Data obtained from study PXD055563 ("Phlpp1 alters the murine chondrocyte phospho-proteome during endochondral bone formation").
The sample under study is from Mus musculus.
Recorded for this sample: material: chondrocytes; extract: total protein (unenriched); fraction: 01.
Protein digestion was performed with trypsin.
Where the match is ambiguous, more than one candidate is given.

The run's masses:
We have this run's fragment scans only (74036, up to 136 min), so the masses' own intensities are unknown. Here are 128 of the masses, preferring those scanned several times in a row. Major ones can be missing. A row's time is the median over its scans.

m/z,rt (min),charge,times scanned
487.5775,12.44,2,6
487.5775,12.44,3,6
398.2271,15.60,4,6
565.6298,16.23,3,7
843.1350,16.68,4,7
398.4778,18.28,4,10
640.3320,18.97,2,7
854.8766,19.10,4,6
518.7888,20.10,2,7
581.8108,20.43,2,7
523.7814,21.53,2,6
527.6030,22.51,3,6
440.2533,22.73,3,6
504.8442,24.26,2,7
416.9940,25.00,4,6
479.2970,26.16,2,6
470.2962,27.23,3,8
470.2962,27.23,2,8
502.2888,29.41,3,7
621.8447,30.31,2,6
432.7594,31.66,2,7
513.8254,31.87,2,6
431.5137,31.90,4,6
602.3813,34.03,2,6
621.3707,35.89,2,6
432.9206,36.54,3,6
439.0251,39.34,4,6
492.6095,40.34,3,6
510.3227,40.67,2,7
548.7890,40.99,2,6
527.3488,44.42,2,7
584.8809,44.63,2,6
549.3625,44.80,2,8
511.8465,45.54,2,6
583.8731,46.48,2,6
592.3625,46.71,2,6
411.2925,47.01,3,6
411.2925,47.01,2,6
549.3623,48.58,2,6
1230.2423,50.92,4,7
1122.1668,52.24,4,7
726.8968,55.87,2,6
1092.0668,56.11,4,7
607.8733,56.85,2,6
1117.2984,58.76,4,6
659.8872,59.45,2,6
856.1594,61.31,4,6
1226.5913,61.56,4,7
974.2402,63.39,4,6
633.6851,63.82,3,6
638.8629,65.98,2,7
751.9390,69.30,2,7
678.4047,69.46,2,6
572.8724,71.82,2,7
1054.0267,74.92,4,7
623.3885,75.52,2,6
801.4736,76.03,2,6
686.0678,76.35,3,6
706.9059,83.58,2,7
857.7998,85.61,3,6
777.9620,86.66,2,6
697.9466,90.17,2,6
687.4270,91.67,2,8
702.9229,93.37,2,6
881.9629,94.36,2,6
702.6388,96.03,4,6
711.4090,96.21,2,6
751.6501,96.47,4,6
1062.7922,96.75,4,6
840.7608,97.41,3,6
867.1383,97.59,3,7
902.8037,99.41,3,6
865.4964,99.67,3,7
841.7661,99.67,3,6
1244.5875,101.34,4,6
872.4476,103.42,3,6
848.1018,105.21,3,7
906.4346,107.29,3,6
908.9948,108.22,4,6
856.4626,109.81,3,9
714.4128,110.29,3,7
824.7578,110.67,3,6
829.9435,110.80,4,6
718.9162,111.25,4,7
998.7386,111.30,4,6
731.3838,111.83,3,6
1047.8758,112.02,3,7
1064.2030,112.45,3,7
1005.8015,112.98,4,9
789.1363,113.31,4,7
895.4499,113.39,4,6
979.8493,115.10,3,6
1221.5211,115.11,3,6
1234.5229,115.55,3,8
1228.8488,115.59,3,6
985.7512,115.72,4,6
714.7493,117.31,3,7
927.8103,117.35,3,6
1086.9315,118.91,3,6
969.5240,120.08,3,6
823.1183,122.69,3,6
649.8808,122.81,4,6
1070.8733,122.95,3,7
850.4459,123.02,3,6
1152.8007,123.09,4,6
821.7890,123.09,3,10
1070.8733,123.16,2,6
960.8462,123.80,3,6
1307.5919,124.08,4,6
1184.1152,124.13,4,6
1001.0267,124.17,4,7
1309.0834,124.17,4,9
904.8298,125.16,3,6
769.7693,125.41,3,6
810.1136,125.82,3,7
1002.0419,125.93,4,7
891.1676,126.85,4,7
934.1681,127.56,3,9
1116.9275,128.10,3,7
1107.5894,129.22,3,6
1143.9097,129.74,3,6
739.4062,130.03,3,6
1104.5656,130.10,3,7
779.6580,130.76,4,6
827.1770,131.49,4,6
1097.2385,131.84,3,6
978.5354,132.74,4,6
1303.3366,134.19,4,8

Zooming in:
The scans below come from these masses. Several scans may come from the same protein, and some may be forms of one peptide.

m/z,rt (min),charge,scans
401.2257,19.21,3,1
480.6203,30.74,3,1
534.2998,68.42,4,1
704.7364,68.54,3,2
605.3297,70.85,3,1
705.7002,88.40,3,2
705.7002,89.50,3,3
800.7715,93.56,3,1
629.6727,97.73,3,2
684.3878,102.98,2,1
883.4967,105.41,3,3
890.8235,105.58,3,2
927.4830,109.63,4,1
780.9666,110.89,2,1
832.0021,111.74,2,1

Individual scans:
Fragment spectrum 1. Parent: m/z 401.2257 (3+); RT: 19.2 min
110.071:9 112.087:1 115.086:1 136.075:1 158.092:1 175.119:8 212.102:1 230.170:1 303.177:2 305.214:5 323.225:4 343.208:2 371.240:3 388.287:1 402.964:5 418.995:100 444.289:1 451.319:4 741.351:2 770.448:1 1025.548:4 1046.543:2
Interpretation: not identified

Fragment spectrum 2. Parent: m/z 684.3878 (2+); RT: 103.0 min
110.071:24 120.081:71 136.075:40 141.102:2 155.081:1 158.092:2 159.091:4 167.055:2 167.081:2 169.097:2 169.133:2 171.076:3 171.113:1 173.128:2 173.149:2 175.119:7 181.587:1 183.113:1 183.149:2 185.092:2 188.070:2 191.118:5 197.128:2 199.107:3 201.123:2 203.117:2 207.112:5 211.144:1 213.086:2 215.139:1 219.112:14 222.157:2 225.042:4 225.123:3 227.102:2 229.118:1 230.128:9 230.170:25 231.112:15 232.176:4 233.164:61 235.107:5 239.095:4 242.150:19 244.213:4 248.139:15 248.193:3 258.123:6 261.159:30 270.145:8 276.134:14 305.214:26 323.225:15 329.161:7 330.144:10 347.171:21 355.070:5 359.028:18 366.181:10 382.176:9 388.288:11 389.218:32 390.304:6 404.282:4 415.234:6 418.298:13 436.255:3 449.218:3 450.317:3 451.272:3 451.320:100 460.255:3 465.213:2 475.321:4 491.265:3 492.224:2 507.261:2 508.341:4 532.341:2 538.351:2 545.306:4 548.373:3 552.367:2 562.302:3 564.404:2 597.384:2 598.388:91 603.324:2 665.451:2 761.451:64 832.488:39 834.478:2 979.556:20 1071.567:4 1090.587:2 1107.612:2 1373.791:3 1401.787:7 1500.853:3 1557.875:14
Interpretation: FLQFAYFK(+304.21) [secure, 99%]
Peak identities:
  120.081 imm(F)
  136.075 imm(Y)
  191.118 FA-28 internal
  207.112 AY-28 internal
  219.112 FA internal
  233.164 a2
  235.107 AY internal
  242.150 LQ internal
  248.139 QF-28 internal
  261.159 b2
  276.134 QF internal
  305.214 intact tag
  347.171 QFA internal
  382.176 FAY internal
  389.218 b3
  451.320 y1
  460.255 LQFA internal
  598.388 y2
  761.451 y3
  832.488 y4
  979.556 y5
  1090.587 y6-17
  1107.612 y6

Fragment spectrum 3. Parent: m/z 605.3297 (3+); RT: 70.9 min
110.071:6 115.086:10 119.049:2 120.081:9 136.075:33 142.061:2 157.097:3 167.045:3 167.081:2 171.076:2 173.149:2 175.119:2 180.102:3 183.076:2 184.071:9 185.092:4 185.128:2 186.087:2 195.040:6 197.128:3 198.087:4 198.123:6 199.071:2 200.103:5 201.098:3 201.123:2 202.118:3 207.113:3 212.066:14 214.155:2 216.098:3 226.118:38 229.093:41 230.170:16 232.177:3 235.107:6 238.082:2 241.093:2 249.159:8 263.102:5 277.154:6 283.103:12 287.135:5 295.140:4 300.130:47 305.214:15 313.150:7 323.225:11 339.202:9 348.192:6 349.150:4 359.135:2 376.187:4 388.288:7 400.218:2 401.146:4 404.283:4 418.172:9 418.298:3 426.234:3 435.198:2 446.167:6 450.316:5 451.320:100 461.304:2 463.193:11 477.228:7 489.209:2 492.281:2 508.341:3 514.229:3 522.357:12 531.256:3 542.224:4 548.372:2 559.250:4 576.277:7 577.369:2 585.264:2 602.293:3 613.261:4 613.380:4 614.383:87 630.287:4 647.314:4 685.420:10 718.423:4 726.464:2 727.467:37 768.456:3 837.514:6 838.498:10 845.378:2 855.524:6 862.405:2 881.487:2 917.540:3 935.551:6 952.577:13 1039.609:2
Interpretation: NNAYLAQSPQLYK(+304.21) [secure, 99%]
Peak identities:
  136.075 imm(Y)
  157.097 SP-28 internal
  167.081 SP-18 internal
  185.092 SP internal
  185.128 LA internal
  186.087 NA internal
  198.087 QS-18 internal
  198.123 PQ-28 internal
  200.103 AQ internal
  201.098 a2
  207.113 AY-28 internal
  212.066 b2-17
  216.098 QS internal
  226.118 PQ internal
  229.093 b2
  235.107 AY internal
  249.159 YL-28 internal
  277.154 YL internal
  283.103 b3-17
  287.135 AQS internal
  295.140 QSP-18 internal
  300.130 b3
  305.214 intact tag
  313.150 QSP internal
  339.202 PQL internal
  348.192 AYL internal
  349.150 NAY internal
  400.218 LAQS internal
  426.234 SPQL internal
  435.198 a4
  446.167 b4-17
  451.320 y1
  463.193 b4
  559.250 b5-17
  576.277 b5
  614.383 y2
  630.287 b6-17
  647.314 b6
  727.467 y3
  837.514 y4-18
  838.498 y4-17
  845.378 b8-17
  855.524 y4
  862.405 b8
  935.551 y5-17
  952.577 y5
  1039.609 y6

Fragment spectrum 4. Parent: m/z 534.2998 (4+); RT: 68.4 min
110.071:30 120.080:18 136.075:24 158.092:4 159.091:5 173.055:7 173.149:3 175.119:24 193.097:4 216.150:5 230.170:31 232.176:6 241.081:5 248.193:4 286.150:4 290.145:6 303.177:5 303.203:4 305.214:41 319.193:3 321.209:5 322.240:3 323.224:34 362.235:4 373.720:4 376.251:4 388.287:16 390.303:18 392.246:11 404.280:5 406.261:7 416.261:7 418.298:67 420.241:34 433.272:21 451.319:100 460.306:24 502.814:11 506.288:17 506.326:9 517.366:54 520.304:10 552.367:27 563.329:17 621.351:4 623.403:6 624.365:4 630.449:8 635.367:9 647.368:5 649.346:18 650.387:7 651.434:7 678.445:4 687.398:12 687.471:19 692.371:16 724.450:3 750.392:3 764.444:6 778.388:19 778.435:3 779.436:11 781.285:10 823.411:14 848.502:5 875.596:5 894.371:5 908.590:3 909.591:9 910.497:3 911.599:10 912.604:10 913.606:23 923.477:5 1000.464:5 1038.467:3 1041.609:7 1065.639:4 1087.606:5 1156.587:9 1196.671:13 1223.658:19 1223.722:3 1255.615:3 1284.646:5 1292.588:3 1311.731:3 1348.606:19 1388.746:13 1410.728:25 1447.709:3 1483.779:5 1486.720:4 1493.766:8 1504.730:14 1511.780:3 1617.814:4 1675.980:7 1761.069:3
Interpretation: unidentified

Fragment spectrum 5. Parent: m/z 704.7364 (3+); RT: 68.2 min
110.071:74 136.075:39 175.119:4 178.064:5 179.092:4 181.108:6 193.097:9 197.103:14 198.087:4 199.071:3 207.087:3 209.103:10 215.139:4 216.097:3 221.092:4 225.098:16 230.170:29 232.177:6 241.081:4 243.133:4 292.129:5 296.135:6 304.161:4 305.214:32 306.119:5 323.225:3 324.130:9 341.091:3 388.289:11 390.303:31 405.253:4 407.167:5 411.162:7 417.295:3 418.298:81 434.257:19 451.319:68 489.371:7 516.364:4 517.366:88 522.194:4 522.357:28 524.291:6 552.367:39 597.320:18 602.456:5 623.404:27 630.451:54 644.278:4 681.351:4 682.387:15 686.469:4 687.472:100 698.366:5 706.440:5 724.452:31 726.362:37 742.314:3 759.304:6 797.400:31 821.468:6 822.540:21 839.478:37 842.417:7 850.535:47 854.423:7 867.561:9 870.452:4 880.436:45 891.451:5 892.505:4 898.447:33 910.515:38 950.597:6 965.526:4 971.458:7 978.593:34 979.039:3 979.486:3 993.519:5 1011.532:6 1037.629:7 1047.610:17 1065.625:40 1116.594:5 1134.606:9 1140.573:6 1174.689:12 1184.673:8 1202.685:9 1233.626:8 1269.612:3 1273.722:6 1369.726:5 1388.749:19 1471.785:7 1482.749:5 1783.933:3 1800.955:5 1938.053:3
Interpretation: (+304.21)-IVIGYQSHADTATK(+304.21) [secure, 99%]
Peak identities:
  110.071 imm(H)
  136.075 imm(Y)
  181.108 HA-28 internal
  193.097 GY-28 internal
  197.103 SH-28 internal
  198.087 QS-18 internal
  207.087 SH-18 internal
  209.103 HA internal
  216.097 QS internal
  221.092 GY internal
  225.098 SH internal
  292.129 YQ internal
  296.135 SHA internal
  305.214 intact tag
  324.130 HAD internal
  390.303 a1
  411.162 SHAD internal
  418.298 b1
  451.319 y1
  489.371 a2
  517.366 b2
  524.291 y7^2+
  552.367 y2
  602.456 a3
  623.404 y3
  630.451 b3
  687.472 b4
  706.440 y4-18
  724.452 y4
  821.468 y5-18
  822.540 a5
  839.478 y5
  850.535 b5
  892.505 y6-18
  910.515 y6
  950.597 a6
  978.593 b6
  1037.629 a7
  1047.610 b7-18
  1065.625 b7
  1116.594 y8-18
  1134.606 y8
  1174.689 a8
  1184.673 b8-18
  1202.685 b8
  1273.722 b9
  1388.749 b10
  1471.785 b11-18
  1482.749 y11
Probable second peptide in the scan: (+304.21)-EYEATLEEC(+57.02)C(+57.02)AK(+304.21) [z=3] - y2 522.357, b2 597.320, y3 682.387, b3 726.362, b4 797.400, y4 842.417, b5 898.447, y5 971.458, b6 1011.532, b7 1140.573, b8 1269.612

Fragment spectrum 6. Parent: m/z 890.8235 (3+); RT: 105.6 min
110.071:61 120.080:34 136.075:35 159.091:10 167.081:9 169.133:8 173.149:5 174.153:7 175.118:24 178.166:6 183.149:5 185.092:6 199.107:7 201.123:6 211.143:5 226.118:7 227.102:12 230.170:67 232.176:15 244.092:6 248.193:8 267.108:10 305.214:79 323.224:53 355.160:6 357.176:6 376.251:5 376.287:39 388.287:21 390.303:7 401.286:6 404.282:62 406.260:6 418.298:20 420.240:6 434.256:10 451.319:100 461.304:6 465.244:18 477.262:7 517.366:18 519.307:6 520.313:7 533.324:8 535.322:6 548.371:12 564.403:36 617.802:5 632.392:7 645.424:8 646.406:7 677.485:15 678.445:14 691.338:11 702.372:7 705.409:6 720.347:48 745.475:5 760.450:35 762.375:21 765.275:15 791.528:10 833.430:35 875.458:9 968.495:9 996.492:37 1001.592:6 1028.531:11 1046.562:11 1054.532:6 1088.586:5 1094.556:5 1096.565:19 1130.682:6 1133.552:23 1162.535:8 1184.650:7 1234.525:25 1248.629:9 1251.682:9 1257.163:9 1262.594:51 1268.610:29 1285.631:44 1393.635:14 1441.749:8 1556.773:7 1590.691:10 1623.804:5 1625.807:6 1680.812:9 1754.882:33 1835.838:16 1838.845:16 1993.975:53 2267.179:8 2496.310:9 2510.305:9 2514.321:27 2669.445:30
Interpretation: (+304.21)-VLQDLQLDQENQQDLLK(+304.21) with a sodium ion in place of a proton (+21.982 Da); the site is not settled [probable, 90%]
Peak identities:
  305.214 intact tag
  357.176 LQD internal
  376.287 a1
  404.282 b1
  451.319 y1
  517.366 b2
  564.403 y2
  645.424 b3
  677.485 y3
  760.450 b4
  1001.592 b6
  1184.650 y7
  1441.749 y9
  1556.773 y10
  1993.975 b14
  2267.179 y16

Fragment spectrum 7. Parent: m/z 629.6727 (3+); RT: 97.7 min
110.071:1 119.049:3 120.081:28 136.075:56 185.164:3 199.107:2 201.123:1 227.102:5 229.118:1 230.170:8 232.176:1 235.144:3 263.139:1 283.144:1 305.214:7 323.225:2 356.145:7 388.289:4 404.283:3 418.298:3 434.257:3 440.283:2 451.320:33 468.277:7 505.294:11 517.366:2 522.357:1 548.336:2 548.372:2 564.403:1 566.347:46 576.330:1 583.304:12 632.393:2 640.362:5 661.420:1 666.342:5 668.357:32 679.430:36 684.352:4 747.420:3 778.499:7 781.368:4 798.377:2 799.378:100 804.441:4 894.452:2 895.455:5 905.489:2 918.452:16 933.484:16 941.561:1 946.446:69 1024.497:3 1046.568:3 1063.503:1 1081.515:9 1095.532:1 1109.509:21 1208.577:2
Interpretation: (+304.21)-YDTDFYVLDK(+304.21) [secure, 99%]
Peak identities:
  120.081 imm(F)
  136.075 imm(Y)
  201.123 LD-28 internal
  229.118 LD internal
  235.144 YV-28 internal
  263.139 YV internal
  305.214 intact tag
  440.283 a1
  451.320 y1
  468.277 b1
  548.336 y2-18
  566.347 y2
  583.304 b2
  661.420 y3-18
  666.342 b3-18
  679.430 y3
  684.352 b3
  778.499 y4
  781.368 b4-18
  799.378 b4
  918.452 a5
  941.561 y5
  946.446 b5
  1081.515 a6
  1109.509 b6
  1208.577 b7

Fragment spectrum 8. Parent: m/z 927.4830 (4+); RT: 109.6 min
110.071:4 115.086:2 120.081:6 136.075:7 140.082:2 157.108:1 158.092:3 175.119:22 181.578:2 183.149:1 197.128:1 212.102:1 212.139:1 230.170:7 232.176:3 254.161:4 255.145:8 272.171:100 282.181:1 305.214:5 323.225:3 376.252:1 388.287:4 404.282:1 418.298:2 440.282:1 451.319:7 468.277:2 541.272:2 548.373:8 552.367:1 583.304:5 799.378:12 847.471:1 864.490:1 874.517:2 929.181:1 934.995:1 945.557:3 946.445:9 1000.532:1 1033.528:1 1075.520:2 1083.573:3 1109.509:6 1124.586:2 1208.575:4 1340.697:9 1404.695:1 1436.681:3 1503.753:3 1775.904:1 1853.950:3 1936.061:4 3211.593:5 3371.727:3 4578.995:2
Compared with scan 7, this peptide measures about 1819.91 Da heavier. The peaks in common include that scan's b1, b2, b4, b5, b6 and b7.
Interpretation: (+304.21)-YDTDFYVLDK(+304.21)YPLAVRPFYTM(+15.99)PDPR [probable, 90%]
Peak identities:
  120.081 imm(F)
  136.075 imm(Y)
  157.108 y1-18
  158.092 y1-17
  175.119 y1
  254.161 y2-18
  255.145 y2-17
  272.171 y2
  282.181 PLA internal
  305.214 intact tag
  440.282 a1
  468.277 b1
  583.304 b2
  799.378 b4
  934.995 b10^2+
  946.445 b5
  1075.520 y9-64
  1109.509 b6
  1208.575 b7
  1436.681 b9
  1853.950 precursor^2+
  3371.727 b23-64

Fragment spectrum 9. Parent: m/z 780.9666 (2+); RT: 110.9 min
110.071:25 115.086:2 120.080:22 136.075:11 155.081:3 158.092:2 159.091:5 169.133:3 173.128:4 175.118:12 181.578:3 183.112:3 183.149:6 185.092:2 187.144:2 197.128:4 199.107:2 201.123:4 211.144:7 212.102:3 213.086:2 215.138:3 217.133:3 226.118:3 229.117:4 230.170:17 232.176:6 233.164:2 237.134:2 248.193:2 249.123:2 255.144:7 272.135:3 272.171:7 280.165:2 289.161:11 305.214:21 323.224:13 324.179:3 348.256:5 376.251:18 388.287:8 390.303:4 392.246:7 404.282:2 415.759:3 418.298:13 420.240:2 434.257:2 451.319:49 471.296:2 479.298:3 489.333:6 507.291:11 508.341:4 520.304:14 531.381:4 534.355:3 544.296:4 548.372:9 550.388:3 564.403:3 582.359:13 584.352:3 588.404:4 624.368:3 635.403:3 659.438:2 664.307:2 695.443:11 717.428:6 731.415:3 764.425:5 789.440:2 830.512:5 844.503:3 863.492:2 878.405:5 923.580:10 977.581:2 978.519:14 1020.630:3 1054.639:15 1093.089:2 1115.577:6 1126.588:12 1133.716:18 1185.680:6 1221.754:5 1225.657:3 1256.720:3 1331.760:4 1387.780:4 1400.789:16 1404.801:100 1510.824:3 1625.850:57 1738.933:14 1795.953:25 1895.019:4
Interpretation: (+304.21)-AMPLIFVGGVPR [secure, 99%]
Peak identities:
  120.080 imm(F)
  158.092 y1-17
  175.118 y1
  255.144 y2-17
  272.171 y2
  305.214 intact tag
  348.256 a1
  376.251 b1
  479.298 y9^2+
  507.291 b2
  584.352 y6
  717.428 b4
  731.415 y7
  830.512 b5
  844.503 y8
  977.581 b6
  1054.639 y10
  1185.680 y11
Probable second peptide in the scan: (+304.21)-SQPFVDHVFTFTILDNR [z=3] - y2 289.161, b2 520.304, b4 764.425, b5 863.492, b6 978.519, b7 1115.577, y9 1126.588, y10 1225.657

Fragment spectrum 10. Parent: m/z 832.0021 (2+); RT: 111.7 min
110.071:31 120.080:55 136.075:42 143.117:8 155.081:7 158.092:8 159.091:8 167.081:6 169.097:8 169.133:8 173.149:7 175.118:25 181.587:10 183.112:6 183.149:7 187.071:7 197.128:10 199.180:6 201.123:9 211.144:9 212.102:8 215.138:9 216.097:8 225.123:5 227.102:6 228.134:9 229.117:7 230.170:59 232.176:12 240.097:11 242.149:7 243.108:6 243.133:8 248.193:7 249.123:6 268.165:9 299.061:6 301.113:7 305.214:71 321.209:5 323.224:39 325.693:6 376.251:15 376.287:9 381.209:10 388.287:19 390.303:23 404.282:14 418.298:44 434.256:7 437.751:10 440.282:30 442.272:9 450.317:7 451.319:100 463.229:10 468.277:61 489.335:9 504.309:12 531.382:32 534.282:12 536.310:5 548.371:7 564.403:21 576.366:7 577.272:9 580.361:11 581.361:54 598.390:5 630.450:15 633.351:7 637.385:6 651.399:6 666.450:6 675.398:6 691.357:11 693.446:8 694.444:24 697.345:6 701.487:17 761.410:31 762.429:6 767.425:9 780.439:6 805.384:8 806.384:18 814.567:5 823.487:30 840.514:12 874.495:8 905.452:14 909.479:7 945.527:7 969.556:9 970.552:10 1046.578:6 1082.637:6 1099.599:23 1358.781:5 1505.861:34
Interpretation: (+304.21)-YLIEFELK(+304.21) [secure, 99%]
Peak identities:
  120.080 imm(F)
  136.075 imm(Y)
  305.214 intact tag
  440.282 a1
  451.319 y1
  468.277 b1
  564.403 y2
  581.361 b2
  666.450 a3
  693.446 y3
  694.444 b3
  823.487 b4
  840.514 y4
  969.556 y5
  970.552 b5
  1082.637 y6
  1099.599 b6

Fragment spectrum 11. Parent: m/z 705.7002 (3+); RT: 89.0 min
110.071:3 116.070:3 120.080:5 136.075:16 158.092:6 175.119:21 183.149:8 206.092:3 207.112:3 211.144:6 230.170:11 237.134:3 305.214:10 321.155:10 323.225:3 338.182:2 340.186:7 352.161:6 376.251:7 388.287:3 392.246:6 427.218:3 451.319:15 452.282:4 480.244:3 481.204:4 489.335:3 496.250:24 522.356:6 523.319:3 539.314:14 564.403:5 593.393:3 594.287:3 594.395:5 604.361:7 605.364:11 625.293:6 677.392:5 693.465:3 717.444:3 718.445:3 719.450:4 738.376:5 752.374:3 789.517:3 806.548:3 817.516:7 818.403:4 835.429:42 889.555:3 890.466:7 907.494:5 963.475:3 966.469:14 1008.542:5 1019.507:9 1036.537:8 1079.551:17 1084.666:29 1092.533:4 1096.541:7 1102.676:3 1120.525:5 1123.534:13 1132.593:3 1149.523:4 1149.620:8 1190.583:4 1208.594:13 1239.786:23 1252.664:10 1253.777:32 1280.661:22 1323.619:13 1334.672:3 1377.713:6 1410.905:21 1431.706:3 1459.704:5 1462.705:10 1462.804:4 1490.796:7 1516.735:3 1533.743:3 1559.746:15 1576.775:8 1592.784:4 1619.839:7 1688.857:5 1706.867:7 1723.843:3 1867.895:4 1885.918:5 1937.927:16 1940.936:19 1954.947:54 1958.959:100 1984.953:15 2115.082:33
Interpretation: (+304.21)-SFPRDELMPLESAYR [secure, 99%]
Peak identities:
  120.080 imm(F)
  136.075 imm(Y)
  158.092 y1-17
  175.119 y1
  305.214 intact tag
  321.155 y2-17
  338.182 y2
  340.186 PLE internal
  392.246 b1
  427.218 PLES internal
  496.250 y4
  539.314 b2
  625.293 y5
  738.376 y6
  818.403 y7-17
  835.429 y7
  890.466 b5-17
  907.494 b5
  966.469 y8
  1008.542 a6
  1019.507 b6-17
  1036.537 b6
  1079.551 y9
  1132.593 b7-17
  1149.620 b7
  1190.583 y10-18
  1208.594 y10
  1252.664 a8
  1280.661 b8
  1323.619 y11
  1377.713 b9
  1462.705 y12-17
  1462.804 a10
  1490.796 b10
  1559.746 y13-17
  1576.775 y13
  1619.839 b11
  1688.857 b12-18
  1706.867 b12
  1723.843 y14
  2115.082 precursor

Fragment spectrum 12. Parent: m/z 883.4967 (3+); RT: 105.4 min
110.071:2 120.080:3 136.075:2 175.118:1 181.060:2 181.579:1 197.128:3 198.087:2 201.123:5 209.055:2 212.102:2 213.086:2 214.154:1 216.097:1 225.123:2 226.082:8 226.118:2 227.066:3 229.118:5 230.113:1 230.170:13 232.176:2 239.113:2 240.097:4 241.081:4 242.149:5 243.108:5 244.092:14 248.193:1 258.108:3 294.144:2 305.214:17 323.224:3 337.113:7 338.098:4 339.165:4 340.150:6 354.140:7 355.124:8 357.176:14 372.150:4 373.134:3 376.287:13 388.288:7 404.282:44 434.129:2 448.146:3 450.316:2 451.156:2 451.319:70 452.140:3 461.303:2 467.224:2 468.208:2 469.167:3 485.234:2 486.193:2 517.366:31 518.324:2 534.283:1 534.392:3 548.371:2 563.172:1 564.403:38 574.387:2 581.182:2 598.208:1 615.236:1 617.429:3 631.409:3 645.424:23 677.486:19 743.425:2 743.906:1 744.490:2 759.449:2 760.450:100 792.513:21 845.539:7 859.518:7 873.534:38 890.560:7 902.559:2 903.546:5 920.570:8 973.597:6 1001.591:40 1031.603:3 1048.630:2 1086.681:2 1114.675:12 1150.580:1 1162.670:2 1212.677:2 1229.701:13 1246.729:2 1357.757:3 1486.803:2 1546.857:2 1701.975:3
Compared with scan 6, the neutral mass is about 21.98 Da lighter. Shared peaks include that scan's b1, b2, b3, b4, b6, y1, y2 and y3. Moved by the same mass: that scan's y7 to 1162.670.
Interpretation: (+304.21)-VLQDLQLDQENQQDLLK(+304.21) [secure, 99%]
Peak identities:
  201.123 DL-28 internal
  214.154 LQ-28 internal
  216.097 QD-28 internal
  229.118 DL internal
  230.113 QE-28 internal
  240.097 QE-18 internal
  242.149 LQ internal
  243.108 NQ internal
  244.092 QD internal
  258.108 QE internal
  305.214 intact tag
  354.140 QEN-18 internal
  355.124 DQE-18 internal
  357.176 LQD internal
  372.150 QEN internal
  373.134 DQE internal
  376.287 a1
  404.282 b1
  451.319 y1
  485.234 QDLQ internal
  486.193 NQQD internal
  517.366 b2
  564.403 y2
  617.429 a3
  645.424 b3
  677.486 y3
  743.425 b4-17
  760.450 b4
  792.513 y4
  845.539 a5
  873.534 b5
  902.559 y5-18
  903.546 y5-17
  920.570 y5
  973.597 a6
  1001.591 b6
  1031.603 y6-17
  1048.630 y6
  1086.681 a7
  1114.675 b7
  1162.670 y7
  1212.677 b8-17
  1229.701 b8
  1357.757 b9
  1486.803 b10

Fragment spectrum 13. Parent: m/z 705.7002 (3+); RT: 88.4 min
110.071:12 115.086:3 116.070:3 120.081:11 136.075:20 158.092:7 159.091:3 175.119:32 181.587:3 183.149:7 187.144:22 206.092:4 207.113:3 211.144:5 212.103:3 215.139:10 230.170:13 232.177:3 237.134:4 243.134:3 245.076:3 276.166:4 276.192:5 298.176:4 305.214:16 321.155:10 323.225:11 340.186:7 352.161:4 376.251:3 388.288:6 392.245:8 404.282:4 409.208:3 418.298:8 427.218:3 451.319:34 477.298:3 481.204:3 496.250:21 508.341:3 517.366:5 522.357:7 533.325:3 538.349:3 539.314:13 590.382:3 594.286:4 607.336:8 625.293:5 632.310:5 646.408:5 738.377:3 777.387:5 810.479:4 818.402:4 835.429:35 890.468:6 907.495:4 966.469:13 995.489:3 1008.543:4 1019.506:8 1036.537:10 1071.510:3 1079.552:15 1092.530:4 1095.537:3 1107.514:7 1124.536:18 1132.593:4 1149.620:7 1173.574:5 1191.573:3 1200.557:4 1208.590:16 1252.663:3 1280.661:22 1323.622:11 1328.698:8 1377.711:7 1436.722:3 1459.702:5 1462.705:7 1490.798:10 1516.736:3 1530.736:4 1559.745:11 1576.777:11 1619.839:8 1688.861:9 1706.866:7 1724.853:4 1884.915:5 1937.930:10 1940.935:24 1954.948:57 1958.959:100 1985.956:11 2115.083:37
Same precursor as scan 11. Recurring here: that scan's y5, y6, y7, y8, y9, y10, y11 and y13.
Interpretation: (+304.21)-SFPRDELMPLESAYR [secure, 99%]
Peak identities:
  120.081 imm(F)
  136.075 imm(Y)
  158.092 y1-17
  175.119 y1
  305.214 intact tag
  321.155 y2-17
  340.186 PLE internal
  392.245 b1
  427.218 PLES internal
  496.250 y4
  539.314 b2
  625.293 y5
  738.377 y6
  818.402 y7-17
  835.429 y7
  890.468 b5-17
  907.495 b5
  966.469 y8
  1008.543 a6
  1019.506 b6-17
  1036.537 b6
  1079.552 y9
  1132.593 b7-17
  1149.620 b7
  1191.573 y10-17
  1208.590 y10
  1252.663 a8
  1280.661 b8
  1323.622 y11
  1377.711 b9
  1462.705 y12-17
  1490.798 b10
  1559.745 y13-17
  1576.777 y13
  1619.839 b11
  1688.861 b12-18
  1706.866 b12
  2115.083 precursor

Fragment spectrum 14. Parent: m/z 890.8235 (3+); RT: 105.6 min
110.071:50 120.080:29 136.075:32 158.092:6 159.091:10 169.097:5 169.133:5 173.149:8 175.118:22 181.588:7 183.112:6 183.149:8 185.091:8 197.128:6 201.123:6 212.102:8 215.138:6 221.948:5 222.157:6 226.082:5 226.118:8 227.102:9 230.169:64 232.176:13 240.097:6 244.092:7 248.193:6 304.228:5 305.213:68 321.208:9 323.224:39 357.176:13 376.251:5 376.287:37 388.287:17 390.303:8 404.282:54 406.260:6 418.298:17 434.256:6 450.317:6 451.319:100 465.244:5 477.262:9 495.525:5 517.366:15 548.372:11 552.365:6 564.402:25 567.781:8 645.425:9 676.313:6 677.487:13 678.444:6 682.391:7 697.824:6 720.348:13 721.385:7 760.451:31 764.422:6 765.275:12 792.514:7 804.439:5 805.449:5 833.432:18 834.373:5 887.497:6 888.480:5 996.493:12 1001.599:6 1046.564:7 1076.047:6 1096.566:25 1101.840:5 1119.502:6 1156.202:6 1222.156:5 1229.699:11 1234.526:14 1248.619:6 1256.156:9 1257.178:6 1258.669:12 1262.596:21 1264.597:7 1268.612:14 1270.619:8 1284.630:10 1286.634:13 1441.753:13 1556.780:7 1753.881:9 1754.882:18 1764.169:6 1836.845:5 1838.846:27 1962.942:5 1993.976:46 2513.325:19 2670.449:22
The same precursor as scan 6 and at about the same time. A modification may sit on another residue here, which would move the fragments between the two sites. Shared peaks include that scan's b4, b6, b14, y1, y2, y3, y9 and y10.
Interpretation: (+304.21)-VLQDLQLDQENQQDLLK(+304.21) with a sodium ion in place of a proton (+21.982 Da) (unlocalised) [probable, 90%]
Peak identities:
  305.213 intact tag
  357.176 LQD internal
  376.287 a1
  404.282 b1
  451.319 y1
  517.366 b2
  564.402 y2
  645.425 b3
  677.487 y3
  721.385 y9^2+
  760.451 b4
  792.514 y4
  1001.599 b6
  1229.699 b8
  1441.753 y9
  1556.780 y10
  1993.976 b14
  2670.449 precursor

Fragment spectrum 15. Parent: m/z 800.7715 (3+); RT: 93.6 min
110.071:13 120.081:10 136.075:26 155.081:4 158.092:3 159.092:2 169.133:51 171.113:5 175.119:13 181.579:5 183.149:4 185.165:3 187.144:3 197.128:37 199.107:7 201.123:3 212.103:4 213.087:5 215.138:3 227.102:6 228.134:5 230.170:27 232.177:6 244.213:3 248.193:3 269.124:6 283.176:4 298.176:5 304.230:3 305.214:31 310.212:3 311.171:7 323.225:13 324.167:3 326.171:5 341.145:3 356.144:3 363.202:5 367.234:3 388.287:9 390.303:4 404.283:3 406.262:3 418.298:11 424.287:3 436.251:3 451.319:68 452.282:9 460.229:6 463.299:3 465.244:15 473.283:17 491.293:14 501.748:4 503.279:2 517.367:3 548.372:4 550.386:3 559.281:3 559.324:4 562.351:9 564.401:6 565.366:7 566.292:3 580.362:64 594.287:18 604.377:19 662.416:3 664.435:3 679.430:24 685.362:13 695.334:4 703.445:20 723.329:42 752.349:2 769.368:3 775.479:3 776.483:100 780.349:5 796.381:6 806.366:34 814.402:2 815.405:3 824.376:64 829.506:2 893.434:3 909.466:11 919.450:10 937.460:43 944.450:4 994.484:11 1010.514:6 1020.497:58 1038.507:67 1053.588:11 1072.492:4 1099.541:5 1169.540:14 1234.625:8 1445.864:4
Interpretation: (+304.21)-C(+57.02)EETLTPVIGGYPVEK(+304.21) [secure, 99%]
Peak identities:
  136.075 imm(Y)
  169.133 PV-28 internal
  171.113 IG internal
  187.144 TL-28 internal
  197.128 PV internal
  199.107 TP internal
  215.138 TL internal
  228.134 IGG internal
  298.176 TPV internal
  305.214 intact tag
  310.212 PVI internal
  326.171 PVE internal
  367.234 PVIG internal
  451.319 y1
  465.244 b1
  562.351 y2-18
  566.292 a2
  580.362 y2
  594.287 b2
  679.430 y3
  695.334 a3
  723.329 b3
  776.483 y4
  796.381 a4
  806.366 b4-18
  824.376 b4
  909.466 a5
  919.450 b5-18
  937.460 b5
  1010.514 a6
  1020.497 b6-18
  1038.507 b6
  1053.588 y7
  1234.625 b8

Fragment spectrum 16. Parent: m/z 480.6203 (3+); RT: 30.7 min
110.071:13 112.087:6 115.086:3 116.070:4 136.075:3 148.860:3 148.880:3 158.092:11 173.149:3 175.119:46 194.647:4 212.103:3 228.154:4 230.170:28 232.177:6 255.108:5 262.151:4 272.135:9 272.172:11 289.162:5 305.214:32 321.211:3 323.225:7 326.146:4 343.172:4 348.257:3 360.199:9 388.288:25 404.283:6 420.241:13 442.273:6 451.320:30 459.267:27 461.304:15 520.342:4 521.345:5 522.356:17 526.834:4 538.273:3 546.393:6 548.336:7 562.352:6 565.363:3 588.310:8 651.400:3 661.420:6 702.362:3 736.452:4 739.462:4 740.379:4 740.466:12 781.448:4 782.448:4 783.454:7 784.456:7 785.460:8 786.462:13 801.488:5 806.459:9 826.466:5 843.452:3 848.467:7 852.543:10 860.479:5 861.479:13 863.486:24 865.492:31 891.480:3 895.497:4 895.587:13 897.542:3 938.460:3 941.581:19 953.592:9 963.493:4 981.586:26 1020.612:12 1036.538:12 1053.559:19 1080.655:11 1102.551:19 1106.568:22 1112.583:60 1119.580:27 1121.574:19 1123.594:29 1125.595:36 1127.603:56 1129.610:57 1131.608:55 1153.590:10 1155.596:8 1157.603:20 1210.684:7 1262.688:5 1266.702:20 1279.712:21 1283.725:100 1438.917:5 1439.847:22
Interpretation: (+304.21)-DK(+304.21)EVANR [probable, 90%]
Peak identities:
  112.087 imm(R-17)
  158.092 y1-17
  175.119 y1
  272.135 y2-17
  289.162 y2
  305.214 intact tag
  343.172 y3-17
  360.199 y3
  420.241 b1
  459.267 y4
  588.310 y5
  852.543 b2
  953.592 a3
  981.586 b3
  1020.612 y6
  1080.655 b4
  1439.847 precursor

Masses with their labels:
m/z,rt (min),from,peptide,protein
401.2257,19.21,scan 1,no label,-
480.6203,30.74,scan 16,(+304.21)-DK(+304.21)EVANR,Gapvd1
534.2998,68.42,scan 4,no label,-
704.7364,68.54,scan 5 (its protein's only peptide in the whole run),(+304.21)-IVIGYQSHADTATK(+304.21),Eif4e (rests on one peptide)
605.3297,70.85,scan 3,NNAYLAQSPQLYK(+304.21),Dars1
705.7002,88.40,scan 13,(+304.21)-SFPRDELMPLESAYR,Crtap
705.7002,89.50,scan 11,(+304.21)-SFPRDELMPLESAYR,Crtap
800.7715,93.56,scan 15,(+304.21)-C(+57.02)EETLTPVIGGYPVEK(+304.21),Crtap
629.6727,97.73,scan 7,(+304.21)-YDTDFYVLDK(+304.21),Dars1
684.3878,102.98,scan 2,FLQFAYFK(+304.21),Crtap
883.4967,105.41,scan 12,(+304.21)-VLQDLQLDQENQQDLLK(+304.21),Lztfl1
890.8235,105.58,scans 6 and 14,(+304.21)-VLQDLQLDQENQQDLLK(+304.21) + a sodium ion in place of a proton (+21.982 Da) (site open),Lztfl1
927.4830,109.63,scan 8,(+304.21)-YDTDFYVLDK(+304.21)YPLAVRPFYTM(+15.99)PDPR,Dars1
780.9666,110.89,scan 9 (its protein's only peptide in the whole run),(+304.21)-AMPLIFVGGVPR,Tpst2 (rests on one peptide)
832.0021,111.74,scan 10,(+304.21)-YLIEFELK(+304.21),Gapvd1

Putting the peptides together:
- Scans 2, 11, 13 and 15: 3 peptides of Cartilage-associated protein (Crtap, Q9CYD3). These scans cover residues 34-48, 149-156 and 276-291 of its 400 residues.
- Scans 3, 7 and 8: 3 peptides of Aspartate--tRNA ligase, cytoplasmic (Dars1, Q922B2). These scans cover residues 242-254 and 384-408 of its 501 residues.
- Scans 10 and 16: 2 peptides of GTPase-activating protein and VPS9 domain-containing protein 1 (Gapvd1, Q6PAR5). These scans cover residues 155-162 and 1221-1227 of its 1458 residues.